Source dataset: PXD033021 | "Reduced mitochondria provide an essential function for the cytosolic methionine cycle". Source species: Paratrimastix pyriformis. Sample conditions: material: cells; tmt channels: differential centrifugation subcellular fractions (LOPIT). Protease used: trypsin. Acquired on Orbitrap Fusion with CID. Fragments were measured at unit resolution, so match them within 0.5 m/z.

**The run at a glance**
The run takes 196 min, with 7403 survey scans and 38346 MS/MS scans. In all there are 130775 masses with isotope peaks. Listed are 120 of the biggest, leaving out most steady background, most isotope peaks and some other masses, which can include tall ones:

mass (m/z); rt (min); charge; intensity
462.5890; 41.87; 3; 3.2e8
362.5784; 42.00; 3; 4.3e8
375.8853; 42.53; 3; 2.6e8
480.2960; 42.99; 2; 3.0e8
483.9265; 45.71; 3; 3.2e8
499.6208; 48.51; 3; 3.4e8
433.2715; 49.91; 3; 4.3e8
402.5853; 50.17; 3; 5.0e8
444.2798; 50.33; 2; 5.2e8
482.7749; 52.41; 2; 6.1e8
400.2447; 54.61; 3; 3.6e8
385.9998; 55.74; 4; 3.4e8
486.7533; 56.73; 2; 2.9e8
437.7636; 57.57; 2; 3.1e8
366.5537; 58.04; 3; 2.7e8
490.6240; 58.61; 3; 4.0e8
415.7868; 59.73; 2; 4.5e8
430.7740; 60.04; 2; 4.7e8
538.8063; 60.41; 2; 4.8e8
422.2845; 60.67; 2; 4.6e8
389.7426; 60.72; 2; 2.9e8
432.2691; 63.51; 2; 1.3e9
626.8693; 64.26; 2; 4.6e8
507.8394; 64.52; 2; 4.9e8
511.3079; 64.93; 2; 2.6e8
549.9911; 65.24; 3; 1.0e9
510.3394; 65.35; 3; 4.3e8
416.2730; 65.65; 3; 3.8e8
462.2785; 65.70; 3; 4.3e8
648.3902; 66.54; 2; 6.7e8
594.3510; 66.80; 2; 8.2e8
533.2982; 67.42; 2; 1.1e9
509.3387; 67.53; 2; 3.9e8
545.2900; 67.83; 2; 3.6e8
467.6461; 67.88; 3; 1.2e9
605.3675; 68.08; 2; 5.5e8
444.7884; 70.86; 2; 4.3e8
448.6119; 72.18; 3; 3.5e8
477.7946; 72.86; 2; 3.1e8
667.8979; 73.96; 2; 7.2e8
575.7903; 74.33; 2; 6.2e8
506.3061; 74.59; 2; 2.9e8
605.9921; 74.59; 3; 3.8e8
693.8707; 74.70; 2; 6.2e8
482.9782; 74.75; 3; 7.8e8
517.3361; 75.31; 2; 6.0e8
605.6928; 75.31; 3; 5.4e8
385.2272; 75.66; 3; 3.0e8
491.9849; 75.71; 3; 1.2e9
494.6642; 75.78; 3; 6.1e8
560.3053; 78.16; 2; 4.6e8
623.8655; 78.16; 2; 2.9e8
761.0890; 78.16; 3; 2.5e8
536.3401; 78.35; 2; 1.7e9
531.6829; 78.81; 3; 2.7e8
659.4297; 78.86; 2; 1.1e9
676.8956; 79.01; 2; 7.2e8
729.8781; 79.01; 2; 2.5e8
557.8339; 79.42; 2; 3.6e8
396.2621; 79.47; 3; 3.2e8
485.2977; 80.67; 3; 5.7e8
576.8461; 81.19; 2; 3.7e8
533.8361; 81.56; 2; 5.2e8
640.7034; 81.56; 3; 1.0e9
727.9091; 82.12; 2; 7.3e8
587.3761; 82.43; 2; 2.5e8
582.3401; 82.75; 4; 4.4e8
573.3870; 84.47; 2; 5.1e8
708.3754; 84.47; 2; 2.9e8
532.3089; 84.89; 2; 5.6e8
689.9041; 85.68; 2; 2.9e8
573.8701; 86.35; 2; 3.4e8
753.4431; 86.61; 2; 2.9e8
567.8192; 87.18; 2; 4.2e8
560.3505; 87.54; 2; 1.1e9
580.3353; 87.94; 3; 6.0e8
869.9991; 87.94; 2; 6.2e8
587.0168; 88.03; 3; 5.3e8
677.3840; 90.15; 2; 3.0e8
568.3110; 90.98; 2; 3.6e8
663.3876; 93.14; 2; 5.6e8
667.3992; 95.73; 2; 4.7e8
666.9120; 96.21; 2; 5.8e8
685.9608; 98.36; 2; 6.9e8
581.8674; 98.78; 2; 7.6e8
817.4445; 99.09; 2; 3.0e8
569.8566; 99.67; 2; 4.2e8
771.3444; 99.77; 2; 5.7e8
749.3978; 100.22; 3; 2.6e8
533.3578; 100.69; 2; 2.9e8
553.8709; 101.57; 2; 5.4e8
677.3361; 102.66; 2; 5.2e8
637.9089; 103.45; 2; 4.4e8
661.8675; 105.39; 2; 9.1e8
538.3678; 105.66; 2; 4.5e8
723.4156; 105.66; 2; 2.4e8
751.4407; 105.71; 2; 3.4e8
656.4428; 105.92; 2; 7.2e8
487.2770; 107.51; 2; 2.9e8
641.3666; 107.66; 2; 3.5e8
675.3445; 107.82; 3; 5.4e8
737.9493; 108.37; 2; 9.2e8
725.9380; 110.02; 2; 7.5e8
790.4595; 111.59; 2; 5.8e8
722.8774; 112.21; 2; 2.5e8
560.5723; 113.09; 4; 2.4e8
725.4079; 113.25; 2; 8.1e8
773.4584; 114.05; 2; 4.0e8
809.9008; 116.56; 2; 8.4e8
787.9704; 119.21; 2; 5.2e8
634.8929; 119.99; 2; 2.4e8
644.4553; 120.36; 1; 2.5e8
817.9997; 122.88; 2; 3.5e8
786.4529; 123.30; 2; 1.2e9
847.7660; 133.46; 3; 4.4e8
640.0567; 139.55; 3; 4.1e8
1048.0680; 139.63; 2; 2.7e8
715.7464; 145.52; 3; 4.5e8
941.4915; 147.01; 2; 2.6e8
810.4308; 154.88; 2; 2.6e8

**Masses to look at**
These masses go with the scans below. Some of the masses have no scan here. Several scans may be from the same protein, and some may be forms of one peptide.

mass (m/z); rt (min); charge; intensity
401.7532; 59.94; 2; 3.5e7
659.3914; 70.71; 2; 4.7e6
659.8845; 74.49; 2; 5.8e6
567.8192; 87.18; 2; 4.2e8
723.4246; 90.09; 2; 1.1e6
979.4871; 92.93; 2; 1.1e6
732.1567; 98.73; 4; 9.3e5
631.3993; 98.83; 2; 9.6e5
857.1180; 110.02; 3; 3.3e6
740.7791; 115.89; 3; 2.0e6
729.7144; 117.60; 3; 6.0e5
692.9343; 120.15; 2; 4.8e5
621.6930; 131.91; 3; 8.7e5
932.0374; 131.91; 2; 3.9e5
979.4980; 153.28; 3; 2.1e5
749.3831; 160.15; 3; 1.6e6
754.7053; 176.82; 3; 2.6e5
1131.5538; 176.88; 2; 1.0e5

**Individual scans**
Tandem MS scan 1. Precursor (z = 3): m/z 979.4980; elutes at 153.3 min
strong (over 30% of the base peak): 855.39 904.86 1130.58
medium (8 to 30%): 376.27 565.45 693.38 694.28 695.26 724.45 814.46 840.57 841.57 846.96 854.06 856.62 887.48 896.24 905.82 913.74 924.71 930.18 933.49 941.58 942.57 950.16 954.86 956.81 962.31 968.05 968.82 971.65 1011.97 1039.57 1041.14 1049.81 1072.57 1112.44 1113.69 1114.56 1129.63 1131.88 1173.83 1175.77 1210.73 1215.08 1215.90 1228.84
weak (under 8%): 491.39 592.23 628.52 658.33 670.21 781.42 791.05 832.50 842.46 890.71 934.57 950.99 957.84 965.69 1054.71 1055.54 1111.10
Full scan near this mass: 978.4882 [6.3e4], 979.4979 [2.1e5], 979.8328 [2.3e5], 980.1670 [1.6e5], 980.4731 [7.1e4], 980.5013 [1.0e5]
Assignment: (+229.16)-IEDVQGTTC(+57.02)LTNFVGMTFTTDK(+229.16) (very high)
Source protein: Small ribosomal subunit protein eS1 (PAPYR_7899, A0ABQ9YMN6)
Marked peaks: y1 at 376.27; y2 at 491.39; y3 at 592.23; y4 at 693.38; y5 at 840.57; y6 at 941.58; y7 at 1072.57; y8 at 1129.63; y8++ at 565.45; y9 at 1228.84; y19++ at 1175.77; b5 at 814.46; b11++ at 724.45; b12++ at 781.42; b13++ at 855.39; b14++ at 904.86; y7-H2O at 1054.71; y9-H2O at 1210.73; b18-H2O++ at 1113.69; y4 isotope at 694.28; y5 isotope at 841.57

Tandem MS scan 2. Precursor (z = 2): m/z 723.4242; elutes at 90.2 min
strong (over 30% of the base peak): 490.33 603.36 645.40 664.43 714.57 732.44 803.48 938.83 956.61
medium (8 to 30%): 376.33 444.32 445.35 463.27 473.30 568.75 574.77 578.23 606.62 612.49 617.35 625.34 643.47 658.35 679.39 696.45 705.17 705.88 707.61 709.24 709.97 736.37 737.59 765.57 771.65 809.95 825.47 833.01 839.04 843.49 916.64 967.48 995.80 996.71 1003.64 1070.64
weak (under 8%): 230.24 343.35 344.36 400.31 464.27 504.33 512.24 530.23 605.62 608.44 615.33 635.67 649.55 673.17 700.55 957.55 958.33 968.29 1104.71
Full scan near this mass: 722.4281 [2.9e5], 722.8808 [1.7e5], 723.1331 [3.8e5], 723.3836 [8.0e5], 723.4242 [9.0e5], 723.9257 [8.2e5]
Assignment: VIETSLAELNK(+229.16) (very high)
Source protein: Small ribosomal subunit protein eS1 (PAPYR_7899, A0ABQ9YMN6)
Marked peaks: y1 at 376.33; y2 at 490.33; y3 at 603.36; y4 at 732.44; y5 at 803.48; y6 at 916.64; y7 at 1003.64; y8 at 1104.71; y9++ at 617.35; b5 at 530.23; b6 at 643.47; b8 at 843.49; b9 at 956.61; b10 at 1070.64; y2-NH3 at 473.30; y9-H2O++ at 608.44; b5-H2O at 512.24; b6-H2O at 625.34; b7-H2O at 696.45; b8-H2O at 825.47; a6 at 615.33; precursor-H2O++ at 714.57; b9 isotope at 957.55

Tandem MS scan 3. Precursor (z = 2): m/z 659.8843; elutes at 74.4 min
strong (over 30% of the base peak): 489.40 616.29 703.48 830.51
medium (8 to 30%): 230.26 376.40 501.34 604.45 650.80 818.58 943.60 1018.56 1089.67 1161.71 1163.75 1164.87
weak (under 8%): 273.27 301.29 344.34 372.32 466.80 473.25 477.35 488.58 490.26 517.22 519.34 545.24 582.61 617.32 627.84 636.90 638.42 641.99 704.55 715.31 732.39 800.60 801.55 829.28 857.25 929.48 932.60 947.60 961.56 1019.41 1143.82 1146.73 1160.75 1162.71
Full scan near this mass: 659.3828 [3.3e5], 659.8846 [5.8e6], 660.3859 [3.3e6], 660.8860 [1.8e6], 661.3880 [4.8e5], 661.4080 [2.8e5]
Assignment: (+229.16)-AAQ(+0.98)DVDLK(+229.16) (very high)
Source protein: Small ribosomal subunit protein eS1 (PAPYR_7899, A0ABQ9YMN6)
Marked peaks: y1 at 376.40; y2 at 489.40; y3 at 604.45; y4 at 703.48; y5 at 818.58; y6 at 947.60; y7 at 1018.56; b1 at 301.29; b2 at 372.32; b3 at 501.34; b4 at 616.29; b5 at 715.31; b6 at 830.51; b7 at 943.60; y6-H2O at 929.48; a1 at 273.27; a2 at 344.34; a3 at 473.25; precursor-H2O++ at 650.80; y2 isotope at 490.26; b4 isotope at 617.32; y4 isotope at 704.55; y7 isotope at 1019.41

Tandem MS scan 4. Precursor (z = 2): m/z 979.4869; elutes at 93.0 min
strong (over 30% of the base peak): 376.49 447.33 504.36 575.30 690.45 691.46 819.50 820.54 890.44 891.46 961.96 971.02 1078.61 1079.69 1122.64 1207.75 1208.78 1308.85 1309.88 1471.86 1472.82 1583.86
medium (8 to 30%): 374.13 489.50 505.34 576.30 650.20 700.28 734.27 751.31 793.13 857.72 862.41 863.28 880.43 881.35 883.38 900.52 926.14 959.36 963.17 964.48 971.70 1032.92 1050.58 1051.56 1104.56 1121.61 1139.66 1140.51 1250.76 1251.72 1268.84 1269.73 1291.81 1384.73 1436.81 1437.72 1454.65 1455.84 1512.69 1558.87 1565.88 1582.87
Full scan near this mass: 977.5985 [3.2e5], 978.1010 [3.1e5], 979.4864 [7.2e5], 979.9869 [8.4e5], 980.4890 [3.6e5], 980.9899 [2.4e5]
Assignment: LMELYTETSAEDAGAK(+229.16) (very high)
Source protein: Small ribosomal subunit protein eS1 (PAPYR_7899, A0ABQ9YMN6)
Marked peaks: y1 at 376.49; y2 at 447.33; y3 at 504.36; y4 at 575.30; y5 at 690.45; y6 at 819.50; y7 at 890.44; y8++ at 489.50; y9 at 1078.61; y10 at 1207.75; y11 at 1308.85; y12 at 1471.86; y13++ at 793.13; y14++ at 857.72; b3 at 374.13; b5 at 650.20; b6 at 751.31; b7 at 880.43; b10 at 1139.66; b11 at 1268.84; b13 at 1454.65; b15 at 1582.87; b7-H2O at 862.41; b9-H2O at 1050.58; b10-H2O at 1121.61; b11-H2O at 1250.76; b13-H2O at 1436.81; y3 isotope at 505.34; y4 isotope at 576.30; y5 isotope at 691.46; y6 isotope at 820.54; b7 isotope at 881.35; y7 isotope at 891.46; b10 isotope at 1140.51; y10 isotope at 1208.78; y11 isotope at 1309.88

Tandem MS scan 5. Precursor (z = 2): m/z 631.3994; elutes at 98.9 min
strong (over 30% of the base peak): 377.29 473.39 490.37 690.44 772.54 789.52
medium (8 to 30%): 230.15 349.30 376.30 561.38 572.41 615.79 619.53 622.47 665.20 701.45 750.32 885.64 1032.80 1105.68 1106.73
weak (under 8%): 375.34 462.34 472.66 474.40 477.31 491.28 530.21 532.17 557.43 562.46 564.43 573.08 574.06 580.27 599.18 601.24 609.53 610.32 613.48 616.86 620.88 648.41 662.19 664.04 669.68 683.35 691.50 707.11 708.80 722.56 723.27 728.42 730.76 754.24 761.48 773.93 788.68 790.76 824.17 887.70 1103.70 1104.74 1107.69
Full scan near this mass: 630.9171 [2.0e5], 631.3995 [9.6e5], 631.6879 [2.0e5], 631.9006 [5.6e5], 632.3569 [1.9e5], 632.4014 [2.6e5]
Assignment: (+229.16)-FIAEVPK(+229.16) (very high)
Source protein: Uncharacterized protein (PAPYR_3899, A0ABQ8UKW7)
Marked peaks: y1 at 376.30; y2 at 473.39; y3 at 572.41; y4 at 701.45; y5 at 772.54; y6 at 885.64; b1 at 377.29; b2 at 490.37; b3 at 561.38; b4 at 690.44; b5 at 789.52; a1 at 349.30; a2 at 462.34; a5 at 761.48; precursor-H2O++ at 622.47; y2 isotope at 474.40; b2 isotope at 491.28; b3 isotope at 562.46; b4 isotope at 691.50

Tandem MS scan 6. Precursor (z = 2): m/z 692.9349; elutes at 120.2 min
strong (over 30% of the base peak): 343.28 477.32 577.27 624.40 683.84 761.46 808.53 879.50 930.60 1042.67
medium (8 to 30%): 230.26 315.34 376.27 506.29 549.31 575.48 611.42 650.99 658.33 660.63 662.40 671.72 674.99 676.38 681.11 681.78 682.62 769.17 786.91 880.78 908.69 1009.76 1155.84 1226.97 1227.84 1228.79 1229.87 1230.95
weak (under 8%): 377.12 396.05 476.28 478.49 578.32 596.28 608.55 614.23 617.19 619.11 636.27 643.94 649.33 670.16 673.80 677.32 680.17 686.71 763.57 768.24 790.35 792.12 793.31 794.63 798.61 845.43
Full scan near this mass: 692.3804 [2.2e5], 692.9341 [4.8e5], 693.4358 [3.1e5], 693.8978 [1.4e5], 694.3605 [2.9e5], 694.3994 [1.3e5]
Assignment: (+229.16)-LYAIAFTK(+229.16) (very high)
Source protein: Small ribosomal subunit protein eS1 (PAPYR_7899, A0ABQ9YMN6)
Marked peaks: y1 at 376.27; y2 at 477.32; y3 at 624.40; y5 at 808.53; y6 at 879.50; y7 at 1042.67; b1 at 343.28; b2 at 506.29; b3 at 577.27; b5 at 761.46; b6 at 908.69; a1 at 315.34; a3 at 549.31; a4 at 662.40; precursor-H2O++ at 683.84; y1 isotope at 377.12; y2 isotope at 478.49; b3 isotope at 578.32

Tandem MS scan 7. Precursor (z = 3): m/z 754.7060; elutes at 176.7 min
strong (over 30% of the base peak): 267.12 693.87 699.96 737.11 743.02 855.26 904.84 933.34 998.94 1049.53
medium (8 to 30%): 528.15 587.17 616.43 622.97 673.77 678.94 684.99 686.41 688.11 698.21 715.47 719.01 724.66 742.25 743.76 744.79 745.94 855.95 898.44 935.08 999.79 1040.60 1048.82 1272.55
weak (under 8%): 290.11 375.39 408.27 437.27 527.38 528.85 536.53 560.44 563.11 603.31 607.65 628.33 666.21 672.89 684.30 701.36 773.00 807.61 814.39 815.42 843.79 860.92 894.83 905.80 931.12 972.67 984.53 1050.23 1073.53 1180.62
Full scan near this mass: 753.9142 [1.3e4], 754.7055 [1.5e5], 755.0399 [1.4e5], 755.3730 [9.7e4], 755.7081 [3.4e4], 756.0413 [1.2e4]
Compared with scan 1, the neutral mass is about 674.38 Da lighter. Shared peaks include scan 1's b5, b11++, b13++ and b14++. Moved by the same mass: scan 1's y6 to 267.12 (y2 here).
Assignment: (+229.16)-IEDVQGTTC(+57.02)LTNFVGMTF (high)
Source protein: Small ribosomal subunit protein eS1 (PAPYR_7899, A0ABQ9YMN6)
Marked peaks: y2 at 267.12; y6 at 701.36; y7 at 815.42; b3 at 587.17; b4 at 686.41; b5 at 814.39; b7 at 972.67; b8 at 1073.53; b10++ at 673.77; b11++ at 724.66; b13++ at 855.26; b14++ at 904.84; b15++ at 933.34; b16++ at 998.94; b17++ at 1048.82; y4-H2O at 437.27; y8-H2O at 898.44; y11-H2O at 1272.55; b11-H2O++ at 715.47

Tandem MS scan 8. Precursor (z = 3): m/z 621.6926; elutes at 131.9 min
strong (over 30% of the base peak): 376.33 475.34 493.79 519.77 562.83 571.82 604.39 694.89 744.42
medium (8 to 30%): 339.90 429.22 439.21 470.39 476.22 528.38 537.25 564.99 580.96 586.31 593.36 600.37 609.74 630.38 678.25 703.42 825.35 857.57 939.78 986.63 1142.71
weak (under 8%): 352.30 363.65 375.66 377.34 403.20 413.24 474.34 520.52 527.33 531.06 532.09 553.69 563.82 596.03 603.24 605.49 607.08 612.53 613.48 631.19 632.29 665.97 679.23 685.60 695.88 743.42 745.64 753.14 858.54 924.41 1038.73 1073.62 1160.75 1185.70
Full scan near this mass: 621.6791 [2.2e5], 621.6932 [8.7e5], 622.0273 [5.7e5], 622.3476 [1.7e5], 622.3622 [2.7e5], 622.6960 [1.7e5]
Assignment: (+229.16)-WQSLIESSVEVK(+229.16) (very high)
Source protein: Small ribosomal subunit protein eS1 (PAPYR_7899, A0ABQ9YMN6)
Marked peaks: y1 at 376.33; y2 at 475.34; y3 at 604.39; y4 at 703.42; y4++ at 352.30; y6++ at 439.21; b5 at 857.57; b5++ at 429.22; b6 at 986.63; b6++ at 493.79; b7 at 1073.62; b7++ at 537.25; b8 at 1160.75; b8++ at 580.96; b9++ at 630.38; b10++ at 694.89; y3-H2O at 586.31; b2-NH3 at 527.33; b7-H2O++ at 528.38; b8-H2O++ at 571.82; b4 or b11++ at 744.42; y1 isotope at 377.34; y2 isotope at 476.22; y3 isotope at 605.49; b5 isotope at 858.54

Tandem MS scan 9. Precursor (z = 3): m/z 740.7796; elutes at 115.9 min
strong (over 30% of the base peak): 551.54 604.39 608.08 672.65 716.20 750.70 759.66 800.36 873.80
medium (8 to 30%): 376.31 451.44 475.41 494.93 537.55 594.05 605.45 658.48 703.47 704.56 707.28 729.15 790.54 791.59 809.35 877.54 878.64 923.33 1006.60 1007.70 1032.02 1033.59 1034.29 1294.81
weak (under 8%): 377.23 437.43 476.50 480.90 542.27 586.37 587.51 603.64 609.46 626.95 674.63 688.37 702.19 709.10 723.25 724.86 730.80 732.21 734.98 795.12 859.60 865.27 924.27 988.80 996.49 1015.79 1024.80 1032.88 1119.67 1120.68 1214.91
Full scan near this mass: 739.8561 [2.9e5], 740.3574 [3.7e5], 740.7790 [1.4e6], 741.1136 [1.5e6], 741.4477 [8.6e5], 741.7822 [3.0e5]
Against scan 8, this peptide measures about 357.26 Da heavier. Shared peaks include that scan's y1, y2, y3 and y4. Shifted by that mass, divided by the ion's charge: that scan's b5 to 1214.91 (b6 here), b5++ to 608.08 (b6++ here), b6++ to 672.65 (b7++ here), b7++ to 716.20 (b8++ here), b8++ to 759.66 (b9++ here).
Assignment: (+229.16)-K(+229.16)WQSLIESSVEVK(+229.16) (very high)
Source protein: Small ribosomal subunit protein eS1 (PAPYR_7899, A0ABQ9YMN6)
Marked peaks: y1 at 376.31; y2 at 475.41; y3 at 604.39; y4 at 703.47; y5 at 790.54; y6 at 877.54; y7 at 1006.60; y8 at 1119.67; b3++ at 451.44; b5++ at 551.54; b6 at 1214.91; b6++ at 608.08; b7++ at 672.65; b8++ at 716.20; b9++ at 759.66; b10++ at 809.35; b11++ at 873.80; b12++ at 923.33; y3-H2O at 586.37; b9-H2O++ at 750.70; b4++ or y7-H2O++ at 494.93; y1 isotope at 377.23; y2 isotope at 476.50; y3 isotope at 605.45; y4 isotope at 704.56; y5 isotope at 791.59; y6 isotope at 878.64; y7 isotope at 1007.70; y8 isotope at 1120.68

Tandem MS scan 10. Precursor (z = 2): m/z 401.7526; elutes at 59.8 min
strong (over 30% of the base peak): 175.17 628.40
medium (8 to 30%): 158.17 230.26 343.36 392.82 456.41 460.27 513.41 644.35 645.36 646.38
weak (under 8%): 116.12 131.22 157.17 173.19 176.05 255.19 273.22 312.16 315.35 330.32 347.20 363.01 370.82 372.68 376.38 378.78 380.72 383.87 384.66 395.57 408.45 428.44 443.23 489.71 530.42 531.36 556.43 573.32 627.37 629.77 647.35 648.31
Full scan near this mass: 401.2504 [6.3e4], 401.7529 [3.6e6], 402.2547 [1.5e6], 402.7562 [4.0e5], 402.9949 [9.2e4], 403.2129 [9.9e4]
Assignment: unidentified

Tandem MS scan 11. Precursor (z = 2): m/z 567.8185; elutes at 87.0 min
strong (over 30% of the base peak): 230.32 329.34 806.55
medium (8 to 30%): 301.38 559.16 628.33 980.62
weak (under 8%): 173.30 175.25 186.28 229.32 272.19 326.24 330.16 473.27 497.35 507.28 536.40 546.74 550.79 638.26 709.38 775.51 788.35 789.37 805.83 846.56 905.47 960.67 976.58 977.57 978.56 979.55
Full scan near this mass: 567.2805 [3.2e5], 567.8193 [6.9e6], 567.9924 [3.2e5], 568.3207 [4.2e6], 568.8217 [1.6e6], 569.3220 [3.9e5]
Assignment: (+229.16)-VPAMFANR (very high)
Source protein: Small ribosomal subunit protein eS1 (PAPYR_7899, A0ABQ9YMN6)
Marked peaks: y1 at 175.25; y7 at 806.55; b1 at 329.34; b3 at 497.35; b4 at 628.33; b5 at 775.51; b6 at 846.56; b7 at 960.67; y7-NH3 at 789.37; a1 at 301.38; precursor-H2O++ at 559.16

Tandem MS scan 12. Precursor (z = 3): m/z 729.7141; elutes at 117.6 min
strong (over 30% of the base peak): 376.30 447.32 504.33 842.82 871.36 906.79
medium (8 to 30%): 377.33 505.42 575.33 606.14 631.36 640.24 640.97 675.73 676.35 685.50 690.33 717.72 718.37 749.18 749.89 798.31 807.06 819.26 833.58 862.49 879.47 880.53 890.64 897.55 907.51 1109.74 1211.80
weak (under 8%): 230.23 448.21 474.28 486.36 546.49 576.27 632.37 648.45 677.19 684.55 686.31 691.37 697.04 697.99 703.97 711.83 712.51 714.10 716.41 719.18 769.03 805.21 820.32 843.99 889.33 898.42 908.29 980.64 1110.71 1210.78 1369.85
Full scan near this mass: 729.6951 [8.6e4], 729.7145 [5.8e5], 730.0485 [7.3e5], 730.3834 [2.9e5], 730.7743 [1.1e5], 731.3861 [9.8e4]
Relative to scan 4, this peptide measures about 229.16 Da heavier. The peaks in common include that scan's y1, y2, y3, y4, y5 and y7. Shifted by that mass: scan 4's b5 to 879.47, b6 to 980.64.
Assignment: (+229.16)-LMELYTETSAEDAGAK(+229.16) (very high)
Source protein: Small ribosomal subunit protein eS1 (PAPYR_7899, A0ABQ9YMN6)
Marked peaks: y1 at 376.30; y2 at 447.32; y3 at 504.33; y4 at 575.33; y5 at 690.33; y7 at 890.64; b2 at 474.28; b4 at 716.41; b5 at 879.47; b6 at 980.64; b8++ at 606.14; b11++ at 749.18; b12++ at 807.06; b13++ at 842.82; b14++ at 871.36; b15++ at 906.79; y3-H2O at 486.36; b9-H2O++ at 640.24; b13-H2O++ at 833.58; b15-H2O++ at 897.55; y1 isotope at 377.33; y2 isotope at 448.21; y3 isotope at 505.42; y4 isotope at 576.27; y5 isotope at 691.37

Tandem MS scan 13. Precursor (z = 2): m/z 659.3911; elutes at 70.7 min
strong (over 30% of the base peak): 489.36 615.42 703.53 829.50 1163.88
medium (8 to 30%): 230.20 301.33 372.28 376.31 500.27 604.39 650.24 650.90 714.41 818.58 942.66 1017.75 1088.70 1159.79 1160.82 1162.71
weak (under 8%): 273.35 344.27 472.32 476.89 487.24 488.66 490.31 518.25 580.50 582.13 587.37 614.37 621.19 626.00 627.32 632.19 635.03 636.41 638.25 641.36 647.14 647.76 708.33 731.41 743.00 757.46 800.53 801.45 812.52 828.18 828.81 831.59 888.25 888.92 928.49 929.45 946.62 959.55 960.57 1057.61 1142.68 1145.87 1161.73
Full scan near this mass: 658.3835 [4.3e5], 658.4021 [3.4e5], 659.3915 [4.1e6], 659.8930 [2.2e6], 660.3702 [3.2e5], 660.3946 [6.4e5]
Compared with scan 3, this peptide measures about 0.99 Da lighter. Recurring here: that scan's b1, b2, y1, y2, y3, y4 and y5.
Assignment: (+229.16)-AAQDVDLK(+229.16) (very high)
Source protein: Small ribosomal subunit protein eS1 (PAPYR_7899, A0ABQ9YMN6)
Marked peaks: y1 at 376.31; y2 at 489.36; y3 at 604.39; y4 at 703.53; y5 at 818.58; y6 at 946.62; y7 at 1017.75; b1 at 301.33; b2 at 372.28; b4 at 615.42; b5 at 714.41; b6 at 829.50; b7 at 942.66; a1 at 273.35; a2 at 344.27; b3 or y7-H2O++ at 500.27; precursor-H2O++ at 650.24; y2 isotope at 490.31

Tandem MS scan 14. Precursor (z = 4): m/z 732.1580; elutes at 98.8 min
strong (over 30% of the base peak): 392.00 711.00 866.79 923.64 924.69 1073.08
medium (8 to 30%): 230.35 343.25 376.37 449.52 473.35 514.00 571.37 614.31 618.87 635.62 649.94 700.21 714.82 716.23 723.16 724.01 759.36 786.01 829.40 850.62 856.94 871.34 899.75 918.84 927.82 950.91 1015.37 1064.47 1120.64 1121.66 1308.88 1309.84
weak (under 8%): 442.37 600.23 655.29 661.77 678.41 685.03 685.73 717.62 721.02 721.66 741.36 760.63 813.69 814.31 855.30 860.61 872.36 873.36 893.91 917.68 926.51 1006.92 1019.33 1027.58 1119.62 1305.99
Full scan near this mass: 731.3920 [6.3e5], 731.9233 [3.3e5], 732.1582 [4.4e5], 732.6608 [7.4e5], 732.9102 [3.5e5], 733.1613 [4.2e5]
Assignment: (+229.16)-VIETSLAELNK(+229.16)NEEDSYRK(+229.16) (very high)
Source protein: Small ribosomal subunit protein eS1 (PAPYR_7899, A0ABQ9YMN6)
Marked peaks: y1 at 376.37; y4++ at 392.00; y5++ at 449.52; y6++ at 514.00; y8++ at 635.62; y9++ at 814.31; y10++ at 871.34; y11++ at 927.82; y11+++ at 618.87; y12+++ at 661.77; y13++ at 1027.58; y14+++ at 723.16; y16+++ at 786.01; y18+++ at 866.79; b2 at 442.37; b3 at 571.37; b5 at 759.36; b11++ at 829.40; b13++ at 950.91; b14++ at 1015.37; b15++ at 1073.08; y3-NH3 at 678.41; b5-H2O at 741.36

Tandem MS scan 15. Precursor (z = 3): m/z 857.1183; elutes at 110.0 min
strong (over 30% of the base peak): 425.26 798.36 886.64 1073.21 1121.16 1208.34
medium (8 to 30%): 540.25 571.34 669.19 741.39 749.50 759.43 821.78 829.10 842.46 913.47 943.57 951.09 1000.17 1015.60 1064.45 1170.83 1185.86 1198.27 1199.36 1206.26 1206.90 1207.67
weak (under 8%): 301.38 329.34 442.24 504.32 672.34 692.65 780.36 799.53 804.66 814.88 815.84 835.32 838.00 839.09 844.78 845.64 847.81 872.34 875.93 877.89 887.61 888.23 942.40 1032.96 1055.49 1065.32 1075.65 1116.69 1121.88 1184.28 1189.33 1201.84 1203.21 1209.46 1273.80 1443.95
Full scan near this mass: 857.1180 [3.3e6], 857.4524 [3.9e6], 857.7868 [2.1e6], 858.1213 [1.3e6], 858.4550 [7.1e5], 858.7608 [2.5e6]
Compared with scan 14, this peptide measures about 356.27 Da lighter. The peaks in common include scan 14's b2, b3, b5, b11++, b13++, b14++ and b15++. Moved by the same mass, divided by the ion's charge: scan 14's y11++ to 749.50 (y10++ here).
Assignment: (+229.16)-VIETSLAELNK(+229.16)N(+0.98)EEDSYR (very high)
Source protein: Small ribosomal subunit protein eS1 (PAPYR_7899, A0ABQ9YMN6)
Marked peaks: y3 at 425.26; y4 at 540.25; y5 at 669.19; y6 at 798.36; y7 at 913.47; y10++ at 749.50; y15++ at 1000.17; y17++ at 1121.16; b1 at 329.34; b2 at 442.24; b3 at 571.34; b4 at 672.34; b5 at 759.43; b7 at 943.57; b11++ at 829.10; b12++ at 886.64; b13++ at 951.09; b14++ at 1015.60; b15++ at 1073.21; b16++ at 1116.69; b17++ at 1198.27; y6-H2O at 780.36; b5-H2O at 741.39; y6 isotope at 799.53

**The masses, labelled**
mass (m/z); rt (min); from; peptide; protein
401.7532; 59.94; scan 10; unknown; -
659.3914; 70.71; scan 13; (+229.16)-AAQDVDLK(+229.16); Small ribosomal subunit protein eS1 (A0ABQ9YMN6)
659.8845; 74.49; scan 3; (+229.16)-AAQ(+0.98)DVDLK(+229.16); Small ribosomal subunit protein eS1 (A0ABQ9YMN6)
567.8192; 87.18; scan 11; (+229.16)-VPAMFANR; Small ribosomal subunit protein eS1 (A0ABQ9YMN6)
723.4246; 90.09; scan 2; VIETSLAELNK(+229.16); Small ribosomal subunit protein eS1 (A0ABQ9YMN6)
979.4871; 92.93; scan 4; LMELYTETSAEDAGAK(+229.16); Small ribosomal subunit protein eS1 (A0ABQ9YMN6)
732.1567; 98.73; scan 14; (+229.16)-VIETSLAELNK(+229.16)NEEDSYRK(+229.16); Small ribosomal subunit protein eS1 (A0ABQ9YMN6)
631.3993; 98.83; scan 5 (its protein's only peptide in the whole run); (+229.16)-FIAEVPK(+229.16); Uncharacterized protein (A0ABQ8UKW7) (rests on one peptide)
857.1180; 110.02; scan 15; (+229.16)-VIETSLAELNK(+229.16)N(+0.98)EEDSYR; Small ribosomal subunit protein eS1 (A0ABQ9YMN6)
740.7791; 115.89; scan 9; (+229.16)-K(+229.16)WQSLIESSVEVK(+229.16); Small ribosomal subunit protein eS1 (A0ABQ9YMN6)
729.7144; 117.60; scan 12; (+229.16)-LMELYTETSAEDAGAK(+229.16); Small ribosomal subunit protein eS1 (A0ABQ9YMN6)
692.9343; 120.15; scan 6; (+229.16)-LYAIAFTK(+229.16); Small ribosomal subunit protein eS1 (A0ABQ9YMN6)
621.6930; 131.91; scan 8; (+229.16)-WQSLIESSVEVK(+229.16); Small ribosomal subunit protein eS1 (A0ABQ9YMN6)
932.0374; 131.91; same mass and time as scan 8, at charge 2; (+229.16)-WQSLIESSVEVK(+229.16); Small ribosomal subunit protein eS1 (A0ABQ9YMN6)
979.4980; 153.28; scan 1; (+229.16)-IEDVQGTTC(+57.02)LTNFVGMTFTTDK(+229.16); Small ribosomal subunit protein eS1 (A0ABQ9YMN6)
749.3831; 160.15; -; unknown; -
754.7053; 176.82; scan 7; (+229.16)-IEDVQGTTC(+57.02)LTNFVGMTF; Small ribosomal subunit protein eS1 (A0ABQ9YMN6)
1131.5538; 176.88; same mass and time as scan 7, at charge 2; (+229.16)-IEDVQGTTC(+57.02)LTNFVGMTF; Small ribosomal subunit protein eS1 (A0ABQ9YMN6)

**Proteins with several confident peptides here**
- Scans 1, 2, 3, 4, 6, 7, 8, 9, 11, 12, 13, 14 and 15: 11 peptides of Small ribosomal subunit protein eS1 (PAPYR_7899, A0ABQ9YMN6). These scans cover residues 35-42, 66-84, 89-110, 117-129, 138-145, 176-183 and 229-244 of its 265 residues.